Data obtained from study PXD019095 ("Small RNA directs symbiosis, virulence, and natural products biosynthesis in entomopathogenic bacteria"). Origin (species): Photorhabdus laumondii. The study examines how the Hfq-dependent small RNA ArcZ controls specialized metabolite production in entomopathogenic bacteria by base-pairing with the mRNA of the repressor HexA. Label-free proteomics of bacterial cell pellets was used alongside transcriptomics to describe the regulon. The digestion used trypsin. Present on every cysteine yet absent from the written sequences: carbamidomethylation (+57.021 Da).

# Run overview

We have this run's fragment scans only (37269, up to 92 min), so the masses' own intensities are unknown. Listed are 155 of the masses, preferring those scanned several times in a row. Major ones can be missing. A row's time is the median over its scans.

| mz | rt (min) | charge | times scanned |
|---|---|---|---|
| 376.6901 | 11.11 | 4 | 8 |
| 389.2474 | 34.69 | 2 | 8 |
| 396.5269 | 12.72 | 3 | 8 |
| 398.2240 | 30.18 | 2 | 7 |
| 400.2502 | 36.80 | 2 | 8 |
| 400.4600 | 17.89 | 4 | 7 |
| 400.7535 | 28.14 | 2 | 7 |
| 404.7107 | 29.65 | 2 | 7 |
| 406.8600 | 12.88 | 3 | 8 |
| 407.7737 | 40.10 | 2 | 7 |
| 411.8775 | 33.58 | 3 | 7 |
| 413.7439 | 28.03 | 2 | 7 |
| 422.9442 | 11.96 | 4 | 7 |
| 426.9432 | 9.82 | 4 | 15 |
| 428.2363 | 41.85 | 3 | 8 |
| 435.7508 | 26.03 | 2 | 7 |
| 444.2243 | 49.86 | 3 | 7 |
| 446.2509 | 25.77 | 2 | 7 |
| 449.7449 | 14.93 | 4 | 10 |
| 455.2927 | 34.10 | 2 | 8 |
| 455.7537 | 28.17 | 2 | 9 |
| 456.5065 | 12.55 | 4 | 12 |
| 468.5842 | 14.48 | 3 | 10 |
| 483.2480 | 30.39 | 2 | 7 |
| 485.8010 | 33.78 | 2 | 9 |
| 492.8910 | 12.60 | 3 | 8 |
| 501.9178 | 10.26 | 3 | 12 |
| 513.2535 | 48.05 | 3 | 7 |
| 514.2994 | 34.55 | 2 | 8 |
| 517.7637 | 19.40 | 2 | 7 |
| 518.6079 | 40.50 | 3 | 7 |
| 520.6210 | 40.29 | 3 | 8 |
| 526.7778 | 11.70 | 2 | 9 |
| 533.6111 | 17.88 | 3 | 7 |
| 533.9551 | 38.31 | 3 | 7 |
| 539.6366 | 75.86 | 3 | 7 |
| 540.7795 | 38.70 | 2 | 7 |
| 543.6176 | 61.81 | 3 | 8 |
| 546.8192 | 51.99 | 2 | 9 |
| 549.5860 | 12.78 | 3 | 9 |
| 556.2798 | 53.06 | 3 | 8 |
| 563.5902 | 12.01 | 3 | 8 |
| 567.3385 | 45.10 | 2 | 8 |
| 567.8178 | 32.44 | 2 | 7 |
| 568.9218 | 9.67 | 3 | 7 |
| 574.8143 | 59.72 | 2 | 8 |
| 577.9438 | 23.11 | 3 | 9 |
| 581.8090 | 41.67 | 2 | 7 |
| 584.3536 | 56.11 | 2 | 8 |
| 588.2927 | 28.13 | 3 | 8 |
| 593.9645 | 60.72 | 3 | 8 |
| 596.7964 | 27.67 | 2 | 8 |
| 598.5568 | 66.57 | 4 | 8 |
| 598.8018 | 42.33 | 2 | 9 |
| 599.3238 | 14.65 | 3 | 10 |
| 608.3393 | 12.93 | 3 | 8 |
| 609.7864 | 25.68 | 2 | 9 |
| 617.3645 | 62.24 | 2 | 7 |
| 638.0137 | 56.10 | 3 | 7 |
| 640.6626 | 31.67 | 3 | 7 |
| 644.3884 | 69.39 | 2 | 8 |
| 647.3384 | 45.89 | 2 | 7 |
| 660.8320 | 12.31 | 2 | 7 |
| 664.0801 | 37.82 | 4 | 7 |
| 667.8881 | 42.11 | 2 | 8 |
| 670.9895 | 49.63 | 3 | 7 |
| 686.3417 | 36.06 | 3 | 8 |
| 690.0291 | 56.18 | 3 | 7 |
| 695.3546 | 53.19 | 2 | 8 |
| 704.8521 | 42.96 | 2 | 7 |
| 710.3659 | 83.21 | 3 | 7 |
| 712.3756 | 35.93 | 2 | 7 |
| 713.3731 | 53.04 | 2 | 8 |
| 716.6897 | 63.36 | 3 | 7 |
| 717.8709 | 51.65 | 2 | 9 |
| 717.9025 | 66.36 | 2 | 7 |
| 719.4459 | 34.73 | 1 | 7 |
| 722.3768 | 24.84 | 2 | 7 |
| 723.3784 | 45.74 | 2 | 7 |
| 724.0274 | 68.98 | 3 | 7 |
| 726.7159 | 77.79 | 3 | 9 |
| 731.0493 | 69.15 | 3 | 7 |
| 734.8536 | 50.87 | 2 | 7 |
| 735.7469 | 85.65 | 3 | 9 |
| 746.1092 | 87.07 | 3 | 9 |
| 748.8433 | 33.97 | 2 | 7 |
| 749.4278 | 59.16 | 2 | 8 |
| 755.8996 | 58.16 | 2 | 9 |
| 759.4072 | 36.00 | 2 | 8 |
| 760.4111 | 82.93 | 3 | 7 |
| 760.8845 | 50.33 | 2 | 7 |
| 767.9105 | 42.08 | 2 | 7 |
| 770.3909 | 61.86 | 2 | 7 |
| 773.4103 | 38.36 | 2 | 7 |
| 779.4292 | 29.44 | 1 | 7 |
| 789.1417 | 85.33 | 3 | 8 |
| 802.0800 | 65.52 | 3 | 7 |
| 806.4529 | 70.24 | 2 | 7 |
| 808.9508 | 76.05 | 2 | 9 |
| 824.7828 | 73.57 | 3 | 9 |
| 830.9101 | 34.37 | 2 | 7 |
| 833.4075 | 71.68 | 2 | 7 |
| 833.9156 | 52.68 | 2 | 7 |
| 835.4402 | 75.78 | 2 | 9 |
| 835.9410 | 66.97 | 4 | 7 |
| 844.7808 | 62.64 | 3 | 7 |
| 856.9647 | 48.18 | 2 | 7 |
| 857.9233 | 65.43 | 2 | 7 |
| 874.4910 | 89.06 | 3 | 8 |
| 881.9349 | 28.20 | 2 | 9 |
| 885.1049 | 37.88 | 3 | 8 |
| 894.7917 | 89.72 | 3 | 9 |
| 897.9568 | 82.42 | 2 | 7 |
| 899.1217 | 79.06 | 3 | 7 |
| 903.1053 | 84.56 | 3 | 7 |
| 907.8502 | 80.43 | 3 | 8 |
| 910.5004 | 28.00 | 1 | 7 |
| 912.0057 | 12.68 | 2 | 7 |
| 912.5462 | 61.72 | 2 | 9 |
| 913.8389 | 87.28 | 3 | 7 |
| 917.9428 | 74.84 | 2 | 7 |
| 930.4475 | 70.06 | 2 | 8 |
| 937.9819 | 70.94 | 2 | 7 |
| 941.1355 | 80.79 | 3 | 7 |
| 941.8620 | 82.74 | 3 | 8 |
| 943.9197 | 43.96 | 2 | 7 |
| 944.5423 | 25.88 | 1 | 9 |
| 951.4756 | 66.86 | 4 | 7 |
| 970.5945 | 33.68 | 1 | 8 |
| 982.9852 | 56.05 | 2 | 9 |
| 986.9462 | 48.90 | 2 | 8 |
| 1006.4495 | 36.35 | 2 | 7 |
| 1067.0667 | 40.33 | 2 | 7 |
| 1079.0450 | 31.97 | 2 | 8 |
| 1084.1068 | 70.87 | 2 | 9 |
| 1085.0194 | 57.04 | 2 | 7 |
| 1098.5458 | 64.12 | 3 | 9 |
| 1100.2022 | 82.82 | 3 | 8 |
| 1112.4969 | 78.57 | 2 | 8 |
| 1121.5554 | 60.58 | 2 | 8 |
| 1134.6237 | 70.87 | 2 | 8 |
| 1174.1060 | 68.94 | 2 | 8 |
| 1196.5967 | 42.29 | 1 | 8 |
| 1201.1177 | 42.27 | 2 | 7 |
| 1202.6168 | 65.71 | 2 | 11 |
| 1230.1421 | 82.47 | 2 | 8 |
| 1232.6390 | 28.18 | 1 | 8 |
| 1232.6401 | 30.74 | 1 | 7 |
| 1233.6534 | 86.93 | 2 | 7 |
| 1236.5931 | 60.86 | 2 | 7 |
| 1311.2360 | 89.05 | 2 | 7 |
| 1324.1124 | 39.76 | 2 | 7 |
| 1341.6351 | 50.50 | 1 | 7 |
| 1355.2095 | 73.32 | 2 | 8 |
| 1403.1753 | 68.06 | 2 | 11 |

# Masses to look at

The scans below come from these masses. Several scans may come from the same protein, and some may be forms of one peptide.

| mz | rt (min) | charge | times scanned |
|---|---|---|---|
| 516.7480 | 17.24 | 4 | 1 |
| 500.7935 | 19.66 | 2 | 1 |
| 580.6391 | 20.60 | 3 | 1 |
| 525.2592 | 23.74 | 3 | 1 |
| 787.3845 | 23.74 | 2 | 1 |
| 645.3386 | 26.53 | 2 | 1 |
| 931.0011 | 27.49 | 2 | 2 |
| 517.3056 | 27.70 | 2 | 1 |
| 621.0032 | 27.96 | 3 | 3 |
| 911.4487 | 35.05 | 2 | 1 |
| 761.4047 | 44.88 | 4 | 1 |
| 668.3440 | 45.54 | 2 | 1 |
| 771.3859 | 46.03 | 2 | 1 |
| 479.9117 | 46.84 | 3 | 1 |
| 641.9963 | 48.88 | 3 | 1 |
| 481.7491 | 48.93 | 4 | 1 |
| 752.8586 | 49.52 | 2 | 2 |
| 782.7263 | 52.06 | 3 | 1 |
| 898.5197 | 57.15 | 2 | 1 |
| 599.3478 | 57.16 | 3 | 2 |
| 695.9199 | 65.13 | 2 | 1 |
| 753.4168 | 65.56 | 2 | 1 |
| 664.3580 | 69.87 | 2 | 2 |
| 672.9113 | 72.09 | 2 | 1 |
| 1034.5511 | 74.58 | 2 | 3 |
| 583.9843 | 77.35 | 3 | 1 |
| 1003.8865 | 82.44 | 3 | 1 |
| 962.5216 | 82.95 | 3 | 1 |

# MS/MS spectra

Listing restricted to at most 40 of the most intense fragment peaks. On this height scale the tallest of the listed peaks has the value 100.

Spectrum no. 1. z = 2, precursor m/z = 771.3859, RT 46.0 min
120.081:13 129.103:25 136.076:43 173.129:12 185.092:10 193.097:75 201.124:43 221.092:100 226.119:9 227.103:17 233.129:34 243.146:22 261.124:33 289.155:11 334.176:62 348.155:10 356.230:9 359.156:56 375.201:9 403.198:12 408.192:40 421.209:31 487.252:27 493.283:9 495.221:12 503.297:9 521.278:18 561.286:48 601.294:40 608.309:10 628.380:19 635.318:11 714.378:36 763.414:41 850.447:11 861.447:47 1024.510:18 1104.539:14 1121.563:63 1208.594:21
Peptide matches: no reliable match

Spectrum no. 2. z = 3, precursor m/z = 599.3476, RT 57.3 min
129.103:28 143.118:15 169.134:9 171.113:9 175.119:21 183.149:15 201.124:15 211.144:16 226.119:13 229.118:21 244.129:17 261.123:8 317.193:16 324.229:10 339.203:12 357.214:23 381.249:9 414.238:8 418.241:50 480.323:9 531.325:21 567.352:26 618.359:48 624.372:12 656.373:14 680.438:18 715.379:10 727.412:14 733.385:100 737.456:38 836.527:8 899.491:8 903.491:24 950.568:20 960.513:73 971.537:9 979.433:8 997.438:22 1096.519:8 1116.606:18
Peptide matches:
  DKIPIIGVGGIDSLTAAR | near certain, 99%
Protein: Dihydroorotate dehydrogenase (quinone) (pyrD, Q7N617)
Annotated peaks: {"733.385": "y7", "960.513": "y10", "418.241": "y4", "618.359": "y6", "737.456": "b7", "567.352": "b5", "903.491": "y9", "357.214": "b3", "531.325": "y5", "229.118": "internal-ID", "175.119": "y1", "950.568": "b10", "1116.606": "y12", "680.438": "b6", "244.129": "b2", "211.144": "internal-IP", "317.193": "y3", "143.118": "internal-IG-CO", "201.124": "internal-SL", "183.149": "internal-IP-CO", "226.119": "b2-H2O", "339.203": "b3-H2O", "715.379": "y7-H2O", "324.229": "internal-IPI", "381.249": "internal-PIIG", "480.323": "internal-PIIGV", "171.113": "internal-IG", "836.527": "b8"}

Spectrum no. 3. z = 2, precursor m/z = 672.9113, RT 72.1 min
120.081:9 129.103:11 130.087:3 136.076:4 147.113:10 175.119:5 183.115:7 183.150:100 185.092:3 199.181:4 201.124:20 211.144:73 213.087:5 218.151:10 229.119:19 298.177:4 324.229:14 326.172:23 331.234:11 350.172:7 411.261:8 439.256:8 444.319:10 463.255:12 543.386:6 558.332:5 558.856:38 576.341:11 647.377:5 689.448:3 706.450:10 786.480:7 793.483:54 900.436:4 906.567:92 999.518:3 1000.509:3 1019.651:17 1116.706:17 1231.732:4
Peptide matches:
  IDPIISYVLLAK | near certain, 99%
Protein: Lipoprotein (GPY51_22295, A0A6L9JQ61)
Annotated peaks: {"183.150": "internal-PI-CO", "906.567": "y8", "211.144": "internal-PI", "793.483": "y7", "558.856": "y10++", "326.172": "b3", "201.124": "a2", "229.119": "b2", "1019.651": "y9", "1116.706": "y10", "324.229": "internal-PII", "463.255": "internal-ISYV", "331.234": "y3", "129.103": "y1-H2O", "706.450": "y6", "147.113": "y1", "444.319": "y4", "218.151": "y2", "439.256": "b4", "411.261": "a4", "350.172": "internal-SYV", "543.386": "y5", "213.087": "internal-DP", "298.177": "a3", "136.076": "imm. Y", "1231.732": "y11", "185.092": "internal-DP-CO", "130.087": "y1-NH3"}

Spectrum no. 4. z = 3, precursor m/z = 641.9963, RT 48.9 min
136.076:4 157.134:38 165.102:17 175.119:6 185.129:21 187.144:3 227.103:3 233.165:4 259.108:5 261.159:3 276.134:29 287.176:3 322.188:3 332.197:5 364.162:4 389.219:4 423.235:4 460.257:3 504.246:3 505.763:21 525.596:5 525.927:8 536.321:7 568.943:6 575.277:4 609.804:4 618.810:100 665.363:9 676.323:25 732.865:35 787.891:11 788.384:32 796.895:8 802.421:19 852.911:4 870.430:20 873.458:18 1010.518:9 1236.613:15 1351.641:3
Peptide matches:
  ALFQLDPEHAHELTFR | near certain, 99%
Protein: Dihydroorotate dehydrogenase (quinone) (pyrD, Q7N617)
Annotated peaks: {"618.810": "y10++", "157.134": "a2", "732.865": "y12++", "788.384": "y13-NH3++", "276.134": "internal-FQ", "676.323": "y11++", "505.763": "y8++", "185.129": "b2", "870.430": "y14++", "802.421": "y6", "873.458": "y7", "1236.613": "y10", "787.891": "y13-H2O++", "665.363": "y5", "1010.518": "y8", "796.895": "y13++", "536.321": "y4", "175.119": "y1", "332.197": "b3", "609.804": "y10-H2O++", "389.219": "internal-LFQ", "233.165": "internal-LF-CO", "423.235": "y3", "364.162": "internal-PEH", "1351.641": "y11", "504.246": "internal-FQLD", "460.257": "b4", "227.103": "internal-PE", "261.159": "internal-LF", "322.188": "y2"}

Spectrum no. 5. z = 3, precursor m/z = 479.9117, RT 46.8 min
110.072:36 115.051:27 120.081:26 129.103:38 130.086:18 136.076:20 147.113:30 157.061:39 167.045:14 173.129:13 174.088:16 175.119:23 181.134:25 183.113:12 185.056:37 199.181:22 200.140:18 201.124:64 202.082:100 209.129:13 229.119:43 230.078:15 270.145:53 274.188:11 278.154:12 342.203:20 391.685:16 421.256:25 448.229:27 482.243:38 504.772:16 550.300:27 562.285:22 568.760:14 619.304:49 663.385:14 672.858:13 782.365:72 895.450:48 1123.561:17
Peptide matches:
  SNIDIIYHGFMK | near certain, 99%
Protein: Glycosyl transferase family 1 domain-containing protein (GPY51_07095, A0A6L9JKH7)
Annotated peaks: {"202.082": "b2", "782.365": "y6", "201.124": "internal-ID-CO", "619.304": "y5", "895.450": "y7", "229.119": "internal-ID", "482.243": "y4", "129.103": "y1-H2O", "185.056": "b2-NH3", "110.072": "imm. H", "147.113": "y1", "448.229": "y7++", "120.081": "imm. F", "562.285": "y9++", "136.076": "imm. Y", "342.203": "internal-IDI", "130.086": "y1-NH3", "1123.561": "y9", "391.685": "y6++", "174.088": "a2", "504.772": "y8++", "278.154": "y2"}

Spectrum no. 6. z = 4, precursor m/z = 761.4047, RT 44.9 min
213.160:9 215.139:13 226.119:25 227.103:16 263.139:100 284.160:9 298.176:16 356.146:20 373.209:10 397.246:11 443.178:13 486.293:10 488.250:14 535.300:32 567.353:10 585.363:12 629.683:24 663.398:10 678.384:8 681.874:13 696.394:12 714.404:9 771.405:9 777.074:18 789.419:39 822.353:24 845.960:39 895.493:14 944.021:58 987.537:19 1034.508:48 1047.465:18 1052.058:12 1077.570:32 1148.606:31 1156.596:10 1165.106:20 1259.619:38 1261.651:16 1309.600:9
Peptide matches: unknown

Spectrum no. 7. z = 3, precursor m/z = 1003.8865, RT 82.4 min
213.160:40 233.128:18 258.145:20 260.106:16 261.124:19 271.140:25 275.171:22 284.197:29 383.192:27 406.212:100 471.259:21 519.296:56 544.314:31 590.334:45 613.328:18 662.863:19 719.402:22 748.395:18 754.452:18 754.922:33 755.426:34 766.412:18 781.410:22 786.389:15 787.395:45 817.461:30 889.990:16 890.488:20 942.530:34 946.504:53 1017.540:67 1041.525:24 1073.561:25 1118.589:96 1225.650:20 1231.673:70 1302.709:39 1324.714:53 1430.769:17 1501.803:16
Peptide matches:
  VIAPYPLSTPVADIAAQALTAENIAIMQK | near certain, 99%
Protein: Putative histidine biosynthesis bifunctional protein HisCD (hisCD, Q7N6I1)
Annotated peaks: {"406.212": "y3", "1118.589": "y10", "1231.673": "y11", "1017.540": "y9", "519.296": "y4", "1324.714": "b13", "946.504": "y8", "590.334": "y5", "213.160": "b2", "1302.709": "y12", "942.530": "b9", "544.314": "b5", "817.461": "y7", "284.197": "b3", "383.192": "internal-PVAD", "271.140": "internal-AAQ", "275.171": "y2", "471.259": "internal-PYPL", "258.145": "y2-NH3", "261.124": "internal-PY", "754.452": "b7", "233.128": "internal-PY-CO", "1430.769": "y13", "260.106": "internal-MQ", "1501.803": "y14"}

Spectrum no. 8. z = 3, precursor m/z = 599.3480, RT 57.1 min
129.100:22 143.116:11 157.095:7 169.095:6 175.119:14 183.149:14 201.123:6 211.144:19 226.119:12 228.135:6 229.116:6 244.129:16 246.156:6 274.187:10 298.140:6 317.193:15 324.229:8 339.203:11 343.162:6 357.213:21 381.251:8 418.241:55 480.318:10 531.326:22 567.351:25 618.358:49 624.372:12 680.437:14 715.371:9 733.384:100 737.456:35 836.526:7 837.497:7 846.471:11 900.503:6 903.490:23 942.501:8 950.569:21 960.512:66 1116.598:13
Same precursor as scan 2 and at about the same time. The peaks in common include that scan's y3, y4, y5, y6, y7, y9, y10 and y12.
Peptide matches:
  DKIPIIGVGGIDSLTAAR | near certain, 99%
Protein: Dihydroorotate dehydrogenase (quinone) (pyrD, Q7N617)
Annotated peaks: {"733.384": "y7", "960.512": "y10", "418.241": "y4", "618.358": "y6", "737.456": "b7", "567.351": "b5", "903.490": "y9", "531.326": "y5", "129.100": "internal-GV-CO", "357.213": "b3", "950.569": "b10", "211.144": "internal-IP", "244.129": "b2", "317.193": "y3", "183.149": "internal-IP-CO", "680.437": "b6", "175.119": "y1", "1116.598": "y12", "226.119": "b2-H2O", "339.203": "b3-H2O", "846.471": "y8", "480.318": "internal-PIIGV", "715.371": "y7-H2O", "324.229": "internal-IPI", "942.501": "y10-H2O", "381.251": "internal-PIIG", "157.095": "internal-GV", "836.526": "b8", "246.156": "y2", "343.162": "internal-GGID", "229.116": "internal-ID", "228.135": "internal-GGI", "201.123": "internal-SL"}

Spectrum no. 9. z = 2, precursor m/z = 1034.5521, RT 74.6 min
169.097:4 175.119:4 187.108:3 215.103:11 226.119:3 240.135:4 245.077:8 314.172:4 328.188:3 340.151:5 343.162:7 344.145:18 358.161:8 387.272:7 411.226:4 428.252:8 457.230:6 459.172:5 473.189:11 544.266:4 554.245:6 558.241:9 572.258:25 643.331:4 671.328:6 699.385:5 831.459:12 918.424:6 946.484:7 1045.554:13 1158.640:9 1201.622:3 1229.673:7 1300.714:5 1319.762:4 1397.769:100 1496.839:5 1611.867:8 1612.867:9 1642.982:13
Peptide matches: unknown

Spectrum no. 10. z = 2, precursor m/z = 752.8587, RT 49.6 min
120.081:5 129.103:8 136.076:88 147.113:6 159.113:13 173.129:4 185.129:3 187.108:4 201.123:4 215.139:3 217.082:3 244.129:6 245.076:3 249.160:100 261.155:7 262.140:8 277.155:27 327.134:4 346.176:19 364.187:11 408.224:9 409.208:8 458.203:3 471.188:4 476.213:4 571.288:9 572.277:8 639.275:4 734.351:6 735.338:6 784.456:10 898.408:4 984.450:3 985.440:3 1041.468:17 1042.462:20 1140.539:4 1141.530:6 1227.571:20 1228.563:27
Peptide matches: none found
Several fragments fit a peptide of similar m/z: YISVGSYYYFNK [z=2] - y1 147.113, y2 261.155, b2 277.155, b3 364.187, y3 408.224, y4 571.288, y5 734.351, y7 984.450, y8 1041.468, y9 1140.539, y10 1227.571

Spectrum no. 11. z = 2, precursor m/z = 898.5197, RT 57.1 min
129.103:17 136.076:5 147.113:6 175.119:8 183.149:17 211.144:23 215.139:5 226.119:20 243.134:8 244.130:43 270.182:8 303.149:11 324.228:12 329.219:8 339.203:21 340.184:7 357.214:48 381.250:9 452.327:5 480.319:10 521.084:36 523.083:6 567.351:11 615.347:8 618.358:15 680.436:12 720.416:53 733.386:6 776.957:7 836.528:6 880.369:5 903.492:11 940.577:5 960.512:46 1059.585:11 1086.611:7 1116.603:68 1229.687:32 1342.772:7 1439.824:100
Same neutral mass as scan 8, at another charge and at about the same time. The peaks in common include that scan's b6, b8, y1, y6, y7, y9, y10 and y12.
Peptide matches:
  DKIPIIGVGGIDSLTAAR | near certain, 99%
Protein: Dihydroorotate dehydrogenase (quinone) (pyrD, Q7N617)
Annotated peaks: {"1439.824": "y15", "1116.603": "y12", "720.416": "y15++", "357.214": "b3", "960.512": "y10", "244.130": "b2", "1229.687": "y13", "211.144": "internal-IP", "339.203": "b3-H2O", "226.119": "b2-H2O", "183.149": "internal-IP-CO", "618.358": "y6", "680.436": "b6", "324.228": "internal-IPI", "567.351": "b5", "903.492": "y9", "1059.585": "y11", "480.319": "internal-PIIGV", "381.250": "internal-PIIG", "615.347": "y13++", "270.182": "internal-IGV", "175.119": "y1", "329.219": "a3", "776.957": "y16++", "1342.772": "y14", "340.184": "b3-NH3", "733.386": "y7", "836.528": "b8", "215.139": "internal-LT", "452.327": "internal-KIPI"}

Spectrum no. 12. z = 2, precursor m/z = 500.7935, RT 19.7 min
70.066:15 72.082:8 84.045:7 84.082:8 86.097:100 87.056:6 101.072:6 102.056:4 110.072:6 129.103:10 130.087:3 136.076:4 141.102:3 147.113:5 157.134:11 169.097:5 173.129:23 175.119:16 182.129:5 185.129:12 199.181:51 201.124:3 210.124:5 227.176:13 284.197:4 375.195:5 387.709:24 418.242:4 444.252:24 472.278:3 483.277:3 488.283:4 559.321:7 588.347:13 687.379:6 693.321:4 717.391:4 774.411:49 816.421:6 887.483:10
Peptide matches: none found
Several fragments fit a peptide of similar m/z: LAEQALAER [z=2] - y1 175.119, b2 185.129, y3 375.195, y4 488.283, y5 559.321, y6 687.379, y7 816.421

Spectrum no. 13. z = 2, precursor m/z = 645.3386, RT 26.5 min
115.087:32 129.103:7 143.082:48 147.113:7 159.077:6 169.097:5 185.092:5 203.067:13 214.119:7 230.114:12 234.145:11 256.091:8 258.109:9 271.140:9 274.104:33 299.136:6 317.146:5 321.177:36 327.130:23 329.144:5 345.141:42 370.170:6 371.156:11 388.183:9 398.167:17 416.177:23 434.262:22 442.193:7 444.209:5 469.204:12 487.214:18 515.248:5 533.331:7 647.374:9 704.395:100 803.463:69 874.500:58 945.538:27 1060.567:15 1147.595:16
Peptide matches:
  AASDAAVGNVLSSK | near certain, 99%
Protein: Uncharacterized protein (GPY51_20150, A0A6L9JQH0)
Annotated peaks: {"704.395": "y7", "803.463": "y8", "874.500": "y9", "143.082": "b2", "345.141": "b4", "321.177": "y3", "274.104": "internal-ASD", "115.087": "a2", "945.538": "y10", "416.177": "b5", "327.130": "b4-H2O", "434.262": "y4", "487.214": "b6", "398.167": "b5-H2O", "1147.595": "y12", "1060.567": "y11", "203.067": "internal-SD", "469.204": "b6-H2O", "230.114": "b3", "234.145": "y2", "647.374": "y6", "388.183": "a5", "258.109": "internal-DAA", "271.140": "internal-VGN", "256.091": "internal-ASD-H2O", "214.119": "internal-NV", "147.113": "y1", "129.103": "y1-H2O", "533.331": "y5", "159.077": "internal-AS", "317.146": "a4"}

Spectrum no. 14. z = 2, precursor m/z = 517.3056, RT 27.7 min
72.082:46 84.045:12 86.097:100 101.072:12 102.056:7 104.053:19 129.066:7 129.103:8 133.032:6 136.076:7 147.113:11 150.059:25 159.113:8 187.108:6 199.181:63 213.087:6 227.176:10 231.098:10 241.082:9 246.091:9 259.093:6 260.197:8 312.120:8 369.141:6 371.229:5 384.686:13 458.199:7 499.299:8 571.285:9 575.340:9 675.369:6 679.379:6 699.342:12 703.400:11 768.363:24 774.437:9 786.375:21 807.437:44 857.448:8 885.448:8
Peptide matches:
  LIGAYQQLK | near certain, 99%
Protein: Uncharacterized protein (GPY51_20150, A0A6L9JQH0)
Annotated peaks: {"86.097": "imm. L/I", "199.181": "a2", "807.437": "y7", "101.072": "imm. Q", "84.045": "imm. Q-NH3", "147.113": "y1", "227.176": "b2", "260.197": "y2", "129.103": "y1-H2O", "129.066": "internal-GA", "136.076": "imm. Y", "679.379": "y5", "371.229": "y3-NH3"}

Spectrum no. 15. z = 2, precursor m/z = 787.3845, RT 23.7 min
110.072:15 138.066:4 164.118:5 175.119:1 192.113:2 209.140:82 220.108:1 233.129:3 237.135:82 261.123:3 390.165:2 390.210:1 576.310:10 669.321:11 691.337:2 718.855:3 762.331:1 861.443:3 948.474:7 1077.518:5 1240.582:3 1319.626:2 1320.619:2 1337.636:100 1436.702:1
Peptide matches:
  HVPYESGIDSVGSAR | near certain, 99%
Protein: NADH-quinone oxidoreductase subunit A (nuoA, Q7N2I7)
Annotated peaks: {"1337.636": "y13", "237.135": "b2", "209.140": "a2", "110.072": "imm. H", "669.321": "y13++", "576.310": "y6", "948.474": "y10", "1077.518": "y11", "718.855": "y14++", "233.129": "internal-PY-CO", "1240.582": "y12", "861.443": "y9", "261.123": "internal-PY", "390.165": "internal-PYE", "691.337": "y7", "1320.619": "y13-NH3", "1319.626": "y13-H2O", "1436.702": "y14", "175.119": "y1", "390.210": "y4"}

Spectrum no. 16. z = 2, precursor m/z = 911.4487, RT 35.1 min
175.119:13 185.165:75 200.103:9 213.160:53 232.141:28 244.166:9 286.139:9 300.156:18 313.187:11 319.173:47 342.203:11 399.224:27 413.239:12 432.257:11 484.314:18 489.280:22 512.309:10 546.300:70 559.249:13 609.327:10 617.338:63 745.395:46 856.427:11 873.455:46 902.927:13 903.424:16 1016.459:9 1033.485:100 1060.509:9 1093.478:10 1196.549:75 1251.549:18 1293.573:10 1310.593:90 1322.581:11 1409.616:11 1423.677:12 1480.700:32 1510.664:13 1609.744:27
Peptide matches:
  LVEGLNYCQQAGGLSGR | near certain, 99%
Protein: Dihydroorotate dehydrogenase (quinone) (pyrD, Q7N617)
Annotated peaks: {"1033.485": "y10", "1310.593": "y12", "1196.549": "y11", "185.165": "a2", "546.300": "y6", "617.338": "y7", "213.160": "b2", "319.173": "y3", "873.455": "y9", "745.395": "y8", "1480.700": "y14", "232.141": "y2", "1609.744": "y15", "399.224": "b4", "489.280": "y5", "484.314": "a5", "300.156": "internal-EGL", "175.119": "y1", "1423.677": "y13", "432.257": "y4", "342.203": "b3", "856.427": "y9-NH3", "609.327": "b6-NH3", "1293.573": "y12-NH3", "512.309": "b5", "200.103": "internal-QA", "1016.459": "y10-NH3", "286.139": "internal-VEG"}

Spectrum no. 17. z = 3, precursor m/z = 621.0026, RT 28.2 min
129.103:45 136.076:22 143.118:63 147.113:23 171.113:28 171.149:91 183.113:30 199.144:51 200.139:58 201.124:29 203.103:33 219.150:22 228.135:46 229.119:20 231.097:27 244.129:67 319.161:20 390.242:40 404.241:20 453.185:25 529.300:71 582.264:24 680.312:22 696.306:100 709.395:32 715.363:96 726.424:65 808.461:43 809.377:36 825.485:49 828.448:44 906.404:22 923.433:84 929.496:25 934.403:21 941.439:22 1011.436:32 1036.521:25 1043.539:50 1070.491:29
Peptide matches:
  QVSKPSVVININNSHPQ | near certain, 99%
Protein: NADH-quinone oxidoreductase subunit A (nuoA, Q7N2I7)
Annotated peaks: {"696.306": "y6", "171.149": "internal-VV-CO", "923.433": "y8", "244.129": "y2", "200.139": "a2", "199.144": "internal-VV", "825.485": "b8", "228.135": "b2", "808.461": "b8-NH3", "709.395": "b7-NH3", "453.185": "internal-NNSH", "1036.521": "y9", "582.264": "y5", "906.404": "y8-NH3", "404.241": "b8-H2O++"}

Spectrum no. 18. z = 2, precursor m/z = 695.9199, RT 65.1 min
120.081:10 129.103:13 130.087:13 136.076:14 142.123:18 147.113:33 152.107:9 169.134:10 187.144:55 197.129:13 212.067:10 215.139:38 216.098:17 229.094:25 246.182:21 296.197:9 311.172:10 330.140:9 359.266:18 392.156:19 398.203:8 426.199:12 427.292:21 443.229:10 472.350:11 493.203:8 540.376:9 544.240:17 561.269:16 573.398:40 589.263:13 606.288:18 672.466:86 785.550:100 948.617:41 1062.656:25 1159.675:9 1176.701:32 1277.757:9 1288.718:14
Peptide matches:
  LTNNYIVTLLVK | near certain, 99%
Protein: Glycosyl transferase family 1 domain-containing protein (GPY51_07095, A0A6L9JKH7)
Annotated peaks: {"785.550": "y7", "672.466": "y6", "187.144": "a2", "948.617": "y8", "573.398": "y5", "215.139": "b2", "147.113": "y1", "1176.701": "y10", "229.094": "internal-NN", "1062.656": "y9", "427.292": "internal-IVTL", "246.182": "y2", "392.156": "internal-NNY", "606.288": "b5", "359.266": "y3", "216.098": "internal-TN", "136.076": "imm. Y", "129.103": "y1-H2O", "130.087": "y1-NH3", "197.129": "b2-H2O", "589.263": "b5-NH3", "426.199": "b4-NH3", "472.350": "y4", "311.172": "b3-H2O", "443.229": "b4", "330.140": "internal-TNN", "1277.757": "y11", "1159.675": "y10-NH3", "493.203": "internal-TNNY"}

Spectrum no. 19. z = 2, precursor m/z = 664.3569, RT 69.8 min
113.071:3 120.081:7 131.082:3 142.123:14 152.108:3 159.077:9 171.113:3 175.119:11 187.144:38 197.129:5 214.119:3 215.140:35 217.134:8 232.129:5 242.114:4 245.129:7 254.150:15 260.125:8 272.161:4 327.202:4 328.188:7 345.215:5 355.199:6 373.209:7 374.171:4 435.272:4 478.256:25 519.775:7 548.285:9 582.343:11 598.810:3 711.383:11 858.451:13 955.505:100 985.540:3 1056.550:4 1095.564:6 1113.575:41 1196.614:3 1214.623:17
Peptide matches:
  ITGTPFEFFIR | near certain, 99%
Protein: Dihydroorotate dehydrogenase (quinone) (pyrD, Q7N617)
Annotated peaks: {"955.505": "y7", "1113.575": "y9", "187.144": "a2", "215.140": "b2", "478.256": "y7++", "1214.623": "y10", "254.150": "b3-H2O", "858.451": "y6", "582.343": "y4", "711.383": "y5", "175.119": "y1", "159.077": "internal-TG", "548.285": "y9-H2O++", "260.125": "internal-TGT", "217.134": "internal-PF-CO", "519.775": "y8-H2O++", "120.081": "imm. F", "245.129": "internal-PF", "373.209": "b4", "355.199": "b4-H2O", "1095.564": "y9-H2O", "197.129": "b2-H2O", "345.215": "a4", "242.114": "internal-TGT-H2O", "374.171": "internal-PFE", "1056.550": "y8", "435.272": "y3", "272.161": "b3", "1196.614": "y10-H2O", "131.082": "internal-TG-CO", "598.810": "y10-H2O++"}

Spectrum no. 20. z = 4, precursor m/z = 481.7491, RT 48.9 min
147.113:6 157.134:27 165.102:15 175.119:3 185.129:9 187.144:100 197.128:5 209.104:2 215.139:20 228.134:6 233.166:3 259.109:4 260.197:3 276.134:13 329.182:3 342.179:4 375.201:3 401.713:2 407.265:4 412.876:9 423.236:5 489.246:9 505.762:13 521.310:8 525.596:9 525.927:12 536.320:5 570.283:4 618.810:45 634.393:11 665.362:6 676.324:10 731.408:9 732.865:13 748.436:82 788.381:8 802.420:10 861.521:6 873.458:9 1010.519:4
Same neutral mass as scan 4, at another charge and at about the same time. Shared peaks include scan 4's y5, y6, y7, y8, y8++, y10++, y11++ and y12++.
Peptide matches:
  ALFQLDPEHAHELTFR | near certain, 99%
Protein: Dihydroorotate dehydrogenase (quinone) (pyrD, Q7N617)
Annotated peaks: {"618.810": "y10++", "157.134": "a2", "732.865": "y12++", "505.762": "y8++", "802.420": "y6", "676.324": "y11++", "873.458": "y7", "412.876": "y10+++", "185.129": "b2", "788.381": "y13-NH3++", "665.362": "y5", "536.320": "y4", "423.236": "y3", "1010.519": "y8", "570.283": "y9++", "175.119": "y1", "401.713": "y6++"}
Likely also present: TLNLNFIK [z=2] - y1 147.113, b2 215.139, y2 260.197, b3 329.182, y3 407.265, y4 521.310, y5 634.393, y6 748.436, y7 861.521

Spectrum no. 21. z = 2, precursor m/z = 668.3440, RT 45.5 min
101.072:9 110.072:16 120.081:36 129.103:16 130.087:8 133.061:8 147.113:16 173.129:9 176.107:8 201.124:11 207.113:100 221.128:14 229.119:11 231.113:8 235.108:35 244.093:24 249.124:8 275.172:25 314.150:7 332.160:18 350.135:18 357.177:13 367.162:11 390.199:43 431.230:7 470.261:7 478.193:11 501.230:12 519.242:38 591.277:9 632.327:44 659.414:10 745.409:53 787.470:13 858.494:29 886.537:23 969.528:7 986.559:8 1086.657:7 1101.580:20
Peptide matches:
  SFDQLLIEN(deam)GAK | near certain, 99%
Protein: FMN-binding protein MioC (mioC, A0A6L9JND8)
Annotated peaks: {"207.113": "a2", "745.409": "y7", "632.327": "y6", "390.199": "y4", "519.242": "y5", "120.081": "imm. F", "235.108": "b2", "858.494": "y8", "275.172": "y3", "244.093": "internal-DQ", "1101.580": "y10", "350.135": "b3", "147.113": "y1", "129.103": "y1-H2O", "357.177": "internal-DQL", "501.230": "y5-H2O", "201.124": "y2-NH3", "478.193": "b4", "101.072": "imm. Q", "591.277": "b5", "986.559": "y9", "130.087": "y1-NH3", "969.528": "y9-NH3", "470.261": "internal-DQLL"}

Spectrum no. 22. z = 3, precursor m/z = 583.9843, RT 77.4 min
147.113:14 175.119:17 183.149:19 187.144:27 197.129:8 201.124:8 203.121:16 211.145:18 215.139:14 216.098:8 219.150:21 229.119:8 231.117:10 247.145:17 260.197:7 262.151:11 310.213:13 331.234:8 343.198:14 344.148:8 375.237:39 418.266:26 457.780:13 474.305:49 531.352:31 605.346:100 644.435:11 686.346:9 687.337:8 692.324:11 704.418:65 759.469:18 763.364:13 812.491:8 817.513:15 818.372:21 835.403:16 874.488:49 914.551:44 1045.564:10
Peptide matches:
  TLQYGEALDDLLSAIK | very likely, 90%
Protein: Dihydroorotate dehydrogenase (quinone) (pyrD, Q7N617)
Annotated peaks: {"874.488": "y8", "531.352": "y5", "187.144": "a2", "418.266": "y4", "759.469": "y7", "147.113": "y1", "343.198": "b3", "215.139": "b2", "763.364": "b7", "644.435": "y6", "692.324": "b6", "344.148": "internal-LDD", "331.234": "y3", "201.124": "y4-NH3++", "197.129": "b2-H2O", "260.197": "y2"}

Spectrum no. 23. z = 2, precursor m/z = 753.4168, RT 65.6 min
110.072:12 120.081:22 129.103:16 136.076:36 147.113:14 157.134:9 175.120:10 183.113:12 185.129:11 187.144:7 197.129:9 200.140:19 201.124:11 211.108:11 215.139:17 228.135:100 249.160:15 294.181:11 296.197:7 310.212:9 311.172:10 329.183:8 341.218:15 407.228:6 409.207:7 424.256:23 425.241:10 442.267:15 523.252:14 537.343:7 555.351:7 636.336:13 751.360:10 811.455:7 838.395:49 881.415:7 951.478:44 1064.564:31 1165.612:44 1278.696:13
Peptide matches:
  INITLISDINDFK | near certain, 99%
Protein: Glycosyl transferase family 1 domain-containing protein (GPY51_07095, A0A6L9JKH7)
Annotated peaks: {"228.135": "b2", "838.395": "y7", "951.478": "y8", "1165.612": "y10", "1064.564": "y9", "424.256": "b4-H2O", "120.081": "imm. F", "200.140": "a2", "215.139": "internal-IT", "129.103": "y1-H2O", "442.267": "b4", "341.218": "b3", "147.113": "y1", "523.252": "y4", "636.336": "y5", "1278.696": "y11", "183.113": "internal-IS-H2O", "294.181": "y2", "211.108": "b2-NH3", "201.124": "internal-IS", "425.241": "b4-NH3", "311.172": "internal-NIT-H2O", "751.360": "y6", "197.129": "internal-IT-H2O", "329.183": "internal-NIT", "555.351": "b5", "537.343": "b5-H2O", "187.144": "internal-IT-CO", "409.207": "y3"}

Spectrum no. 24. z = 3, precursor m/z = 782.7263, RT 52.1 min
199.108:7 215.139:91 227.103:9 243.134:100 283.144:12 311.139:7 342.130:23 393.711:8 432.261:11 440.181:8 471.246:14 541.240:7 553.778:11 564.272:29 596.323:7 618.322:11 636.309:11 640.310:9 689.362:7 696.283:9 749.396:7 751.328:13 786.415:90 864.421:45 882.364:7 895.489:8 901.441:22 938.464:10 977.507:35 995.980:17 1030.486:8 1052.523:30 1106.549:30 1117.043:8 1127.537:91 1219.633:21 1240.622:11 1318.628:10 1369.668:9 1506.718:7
Peptide matches:
  LEIDIQQHEIPEDPAGEWVK | near certain, 99%
Protein: FMN-binding protein MioC (mioC, A0A6L9JND8)
Annotated peaks: {"243.134": "b2", "1127.537": "y10", "215.139": "a2", "786.415": "y7", "977.507": "b8", "1106.549": "b9", "1052.523": "y18++", "564.272": "y10++", "342.130": "internal-PED", "901.441": "y8", "1219.633": "b10", "995.980": "y17++", "471.246": "b4", "432.261": "y3", "1240.622": "y11", "618.322": "y5", "553.778": "b9++", "938.464": "y16++", "227.103": "internal-PE", "640.310": "internal-PAGEWV", "1369.668": "y12", "393.711": "y7++", "1030.486": "y9", "1117.043": "y19++", "199.108": "internal-PE-CO", "1506.718": "y13", "689.362": "y6", "541.240": "internal-PAGEW"}

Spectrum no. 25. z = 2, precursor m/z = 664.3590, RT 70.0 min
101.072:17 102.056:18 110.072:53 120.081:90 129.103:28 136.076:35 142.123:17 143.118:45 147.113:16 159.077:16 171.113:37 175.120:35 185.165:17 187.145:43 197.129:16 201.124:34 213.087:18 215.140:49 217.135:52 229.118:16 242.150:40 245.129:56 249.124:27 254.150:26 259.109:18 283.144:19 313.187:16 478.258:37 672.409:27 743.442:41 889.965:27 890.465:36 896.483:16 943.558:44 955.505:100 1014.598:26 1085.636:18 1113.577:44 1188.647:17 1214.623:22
Same precursor as scan 19 and at about the same time. Shared peaks include that scan's b2, y1, y7, y7++, y9 and y10.
Peptide matches:
  ITGTPFEFFIR | very likely, 90%
Protein: Dihydroorotate dehydrogenase (quinone) (pyrD, Q7N617)
Annotated peaks: {"955.505": "y7", "120.081": "imm. F", "215.140": "b2", "1113.577": "y9", "187.145": "a2", "478.258": "y7++", "175.120": "y1", "254.150": "b3-H2O", "1214.623": "y10", "102.056": "imm. E", "197.129": "b2-H2O"}

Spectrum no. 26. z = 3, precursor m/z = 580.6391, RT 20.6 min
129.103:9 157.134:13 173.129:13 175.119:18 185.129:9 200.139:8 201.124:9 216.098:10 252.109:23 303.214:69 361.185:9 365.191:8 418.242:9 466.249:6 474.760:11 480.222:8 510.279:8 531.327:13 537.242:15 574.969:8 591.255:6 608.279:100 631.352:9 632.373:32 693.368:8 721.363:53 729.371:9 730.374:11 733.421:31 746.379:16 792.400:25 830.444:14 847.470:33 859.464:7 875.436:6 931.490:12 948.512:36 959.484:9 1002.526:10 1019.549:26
Peptide matches:
  HNIDGAIATNTTLDKR | near certain, 99%
Protein: Dihydroorotate dehydrogenase (quinone) (pyrD, Q7N617)
Annotated peaks: {"608.279": "b6", "303.214": "y2", "721.363": "b7", "948.512": "y8", "847.470": "y7", "632.373": "y5", "733.421": "y6", "1019.549": "y9", "792.400": "b8", "252.109": "b2", "175.119": "y1", "537.242": "b5", "830.444": "y7-NH3", "531.327": "y4", "157.134": "internal-AI-CO", "931.490": "y8-NH3", "474.760": "y8++", "216.098": "internal-TN", "1002.526": "y9-NH3", "361.185": "b7++", "185.129": "internal-AI", "418.242": "y3", "365.191": "b3", "574.969": "precursor-NH3+++", "480.222": "b4", "510.279": "y9++", "693.368": "a7", "591.255": "b6-NH3", "875.436": "b9-H2O", "466.249": "y8-NH3++"}

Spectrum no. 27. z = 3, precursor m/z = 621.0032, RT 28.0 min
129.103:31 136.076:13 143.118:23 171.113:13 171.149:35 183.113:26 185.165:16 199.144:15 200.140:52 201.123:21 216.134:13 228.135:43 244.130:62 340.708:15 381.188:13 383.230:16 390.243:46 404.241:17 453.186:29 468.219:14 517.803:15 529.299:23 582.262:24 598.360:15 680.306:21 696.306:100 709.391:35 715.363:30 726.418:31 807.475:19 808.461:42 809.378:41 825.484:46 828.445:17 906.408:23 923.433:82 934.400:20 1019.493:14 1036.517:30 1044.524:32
The same precursor as scan 17 and at about the same time. Recurring here: scan 17's b2, b8, y2, y5, y6, y8 and y9.
Peptide matches:
  QVSKPSVVININNSHPQ | near certain, 99%
Protein: NADH-quinone oxidoreductase subunit A (nuoA, Q7N2I7)
Annotated peaks: {"696.306": "y6", "923.433": "y8", "244.130": "y2", "200.140": "a2", "825.484": "b8", "228.135": "b2", "808.461": "b8-NH3", "171.149": "internal-VV-CO", "709.391": "b7-NH3", "726.418": "b7", "1036.517": "y9", "453.186": "internal-NNSH", "582.262": "y5", "906.408": "y8-NH3", "807.475": "b8-H2O", "404.241": "b8-H2O++", "383.230": "internal-PSVV", "199.144": "internal-VV", "517.803": "b10-H2O++", "468.219": "y4", "1019.493": "y9-NH3", "381.188": "y3", "216.134": "internal-SK"}

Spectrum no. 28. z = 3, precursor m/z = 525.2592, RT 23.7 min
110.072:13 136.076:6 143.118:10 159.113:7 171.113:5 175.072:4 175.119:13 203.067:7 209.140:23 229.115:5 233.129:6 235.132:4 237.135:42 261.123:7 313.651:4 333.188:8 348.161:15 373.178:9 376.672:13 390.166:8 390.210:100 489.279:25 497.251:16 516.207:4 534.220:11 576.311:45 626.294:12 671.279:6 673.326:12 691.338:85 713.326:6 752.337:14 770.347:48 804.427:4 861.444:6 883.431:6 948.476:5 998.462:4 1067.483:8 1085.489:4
The same neutral mass as scan 15, in a different charge state and at about the same time. Shared peaks include scan 15's b2, y1, y4, y6, y7, y9 and y10.
Peptide matches:
  HVPYESGIDSVGSAR | near certain, 99%
Protein: NADH-quinone oxidoreductase subunit A (nuoA, Q7N2I7)
Annotated peaks: {"390.210": "y4", "691.338": "y7", "770.347": "b7", "576.311": "y6", "237.135": "b2", "489.279": "y5", "209.140": "a2", "497.251": "b4", "348.161": "b6-H2O++", "752.337": "b7-H2O", "376.672": "b7-H2O++", "175.119": "y1", "110.072": "imm. H", "673.326": "y7-H2O", "626.294": "b5", "534.220": "internal-PYESG", "143.118": "internal-GI-CO", "373.178": "internal-SGID", "390.166": "internal-PYE", "333.188": "y3", "1067.483": "b10-H2O", "203.067": "internal-DS", "261.123": "internal-PY", "713.326": "b6", "136.076": "imm. Y", "233.129": "internal-PY-CO", "883.431": "b8", "861.444": "y9", "948.476": "y10", "229.115": "internal-ID", "171.113": "internal-GI", "804.427": "y8", "1085.489": "b10", "313.651": "b5++", "175.072": "internal-DS-CO", "998.462": "b9"}

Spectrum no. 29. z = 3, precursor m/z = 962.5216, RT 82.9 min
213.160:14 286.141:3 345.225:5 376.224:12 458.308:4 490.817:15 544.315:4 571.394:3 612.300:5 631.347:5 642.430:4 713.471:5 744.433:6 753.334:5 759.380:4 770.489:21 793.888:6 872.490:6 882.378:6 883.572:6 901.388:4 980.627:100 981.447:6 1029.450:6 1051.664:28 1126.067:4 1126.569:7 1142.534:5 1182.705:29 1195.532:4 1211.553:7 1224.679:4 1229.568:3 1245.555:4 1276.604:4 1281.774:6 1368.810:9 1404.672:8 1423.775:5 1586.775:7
Peptide matches: unidentified

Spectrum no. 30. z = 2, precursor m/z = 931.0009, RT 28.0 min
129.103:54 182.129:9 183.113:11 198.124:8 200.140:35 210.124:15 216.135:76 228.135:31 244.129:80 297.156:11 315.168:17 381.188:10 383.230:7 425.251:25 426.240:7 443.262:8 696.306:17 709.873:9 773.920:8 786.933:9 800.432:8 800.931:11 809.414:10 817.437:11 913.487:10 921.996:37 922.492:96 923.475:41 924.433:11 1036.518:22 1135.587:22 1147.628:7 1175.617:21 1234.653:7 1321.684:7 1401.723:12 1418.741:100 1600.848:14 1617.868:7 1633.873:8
The same neutral mass as scan 27, at another charge and at about the same time. Shared peaks include that scan's b2, y2, y3, y6 and y9.
Peptide matches:
  QVSKPSVVININNSHPQ | near certain, 99%
Protein: NADH-quinone oxidoreductase subunit A (nuoA, Q7N2I7)
Annotated peaks: {"1418.741": "y13", "922.492": "precursor-NH3++", "244.129": "y2", "216.135": "internal-SK", "921.996": "precursor-H2O++", "200.140": "a2", "228.135": "b2", "425.251": "b4-H2O", "1135.587": "y10", "1036.518": "y9", "315.168": "b3", "696.306": "y6", "210.124": "b2-H2O", "1600.848": "b15-NH3", "1401.723": "y13-NH3", "297.156": "b3-H2O", "817.437": "y15++", "800.931": "b15-NH3++", "381.188": "y3", "709.873": "y13++", "773.920": "y14++", "1633.873": "y15", "198.124": "internal-SK-H2O", "800.432": "b15-H2O++", "443.262": "b4", "1617.868": "b15", "1321.684": "y12", "426.240": "b4-NH3", "383.230": "internal-PSVV", "1234.653": "y11"}

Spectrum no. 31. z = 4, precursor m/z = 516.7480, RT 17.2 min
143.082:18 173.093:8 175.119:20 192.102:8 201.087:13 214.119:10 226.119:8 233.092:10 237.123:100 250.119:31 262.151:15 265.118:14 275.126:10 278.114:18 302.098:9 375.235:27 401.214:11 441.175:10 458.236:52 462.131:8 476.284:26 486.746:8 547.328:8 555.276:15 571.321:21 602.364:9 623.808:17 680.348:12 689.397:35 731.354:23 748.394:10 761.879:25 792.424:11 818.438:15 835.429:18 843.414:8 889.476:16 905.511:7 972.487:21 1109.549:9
Peptide matches:
  TYNYYIHHHSSNATLSR | near certain, 99%
Protein: Glycosyl transferase family 1 domain-containing protein (GPY51_07095, A0A6L9JKH7)
Annotated peaks: {"237.123": "a2", "250.119": "internal-YN-CO", "375.235": "y3", "476.284": "y4", "761.879": "y13++", "972.487": "y9", "175.119": "y1", "835.429": "y8", "278.114": "internal-YN", "623.808": "y11++", "262.151": "y2", "555.276": "y10++", "265.118": "b2", "680.348": "y12++", "441.175": "internal-YNY", "275.126": "internal-HH", "748.394": "y7", "1109.549": "y10", "547.328": "y5", "486.746": "y9++", "173.093": "internal-AT", "843.414": "y14++"}
Likely also present: AAAESSIQVR [z=2] - b2 143.082, b3 214.119, y5 602.364, y6 689.397, y7 818.438, y8 889.476

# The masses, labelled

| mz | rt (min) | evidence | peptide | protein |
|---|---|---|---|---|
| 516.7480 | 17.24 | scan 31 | TYNYYIHHHSSNATLSR | Glycosyl transferase family 1 domain-containing protein (A0A6L9JKH7) |
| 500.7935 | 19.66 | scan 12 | unknown | - |
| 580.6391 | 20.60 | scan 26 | HNIDGAIATNTTLDKR | pyrD |
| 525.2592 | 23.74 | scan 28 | HVPYESGIDSVGSAR | nuoA |
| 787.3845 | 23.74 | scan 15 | HVPYESGIDSVGSAR | nuoA |
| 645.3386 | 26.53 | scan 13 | AASDAAVGNVLSSK | Uncharacterized protein (A0A6L9JQH0) |
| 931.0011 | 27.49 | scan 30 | QVSKPSVVININNSHPQ | nuoA |
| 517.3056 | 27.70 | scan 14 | LIGAYQQLK | Uncharacterized protein (A0A6L9JQH0) |
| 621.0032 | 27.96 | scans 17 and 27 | QVSKPSVVININNSHPQ | nuoA |
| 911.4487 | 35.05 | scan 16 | LVEGLNYCQQAGGLSGR | pyrD |
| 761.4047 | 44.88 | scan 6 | unknown | - |
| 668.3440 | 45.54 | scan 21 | SFDQLLIEN(deam)GAK | mioC |
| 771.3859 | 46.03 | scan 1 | unknown | - |
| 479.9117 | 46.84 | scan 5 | SNIDIIYHGFMK | Glycosyl transferase family 1 domain-containing protein (A0A6L9JKH7) |
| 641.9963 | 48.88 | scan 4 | ALFQLDPEHAHELTFR | pyrD |
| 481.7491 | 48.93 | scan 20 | ALFQLDPEHAHELTFR | pyrD |
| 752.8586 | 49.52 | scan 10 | unknown | - |
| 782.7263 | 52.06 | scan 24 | LEIDIQQHEIPEDPAGEWVK | mioC |
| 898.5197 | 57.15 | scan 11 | DKIPIIGVGGIDSLTAAR | pyrD |
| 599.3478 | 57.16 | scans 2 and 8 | DKIPIIGVGGIDSLTAAR | pyrD |
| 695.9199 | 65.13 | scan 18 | LTNNYIVTLLVK | Glycosyl transferase family 1 domain-containing protein (A0A6L9JKH7) |
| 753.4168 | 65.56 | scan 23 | INITLISDINDFK | Glycosyl transferase family 1 domain-containing protein (A0A6L9JKH7) |
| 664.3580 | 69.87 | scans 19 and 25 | ITGTPFEFFIR | pyrD |
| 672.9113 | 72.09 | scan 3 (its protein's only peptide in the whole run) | IDPIISYVLLAK | Lipoprotein (A0A6L9JQ61) (rests on one peptide) |
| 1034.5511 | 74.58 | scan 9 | unknown | - |
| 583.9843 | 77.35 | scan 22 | TLQYGEALDDLLSAIK | pyrD |
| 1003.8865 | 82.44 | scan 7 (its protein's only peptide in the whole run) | VIAPYPLSTPVADIAAQALTAENIAIMQK | hisCD (rests on one peptide) |
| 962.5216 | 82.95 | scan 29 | unknown | - |

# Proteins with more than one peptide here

- Scans 2, 4, 8, 11, 16, 19, 20, 22, 25 and 26: 6 peptides of Dihydroorotate dehydrogenase (quinone) (pyrD, Q7N617). These scans cover residues 9-24, 29-39, 183-198, 237-269 and 288-305 of its 336 residues.
- Scans 5, 18, 23 and 31: 4 peptides of Glycosyl transferase family 1 domain-containing protein (GPY51_07095, A0A6L9JKH7). These scans cover residues 27-38, 52-64, 251-262 and 356-372 of its 426 residues.
- Scans 13 and 14: 2 peptides of Uncharacterized protein (GPY51_20150, A0A6L9JQH0). These scans cover residues 15-28 and 199-207 of its 517 residues.
- Scans 15, 17, 27, 28 and 30: 2 peptides of NADH-quinone oxidoreductase subunit A (nuoA, Q7N2I7). These scans cover residues 47-61 and 133-149 of its 149 residues.
- Scans 21 and 24: 2 peptides of FMN-binding protein MioC (mioC, A0A6L9JND8). These scans cover residues 104-115 and 121-140 of its 146 residues.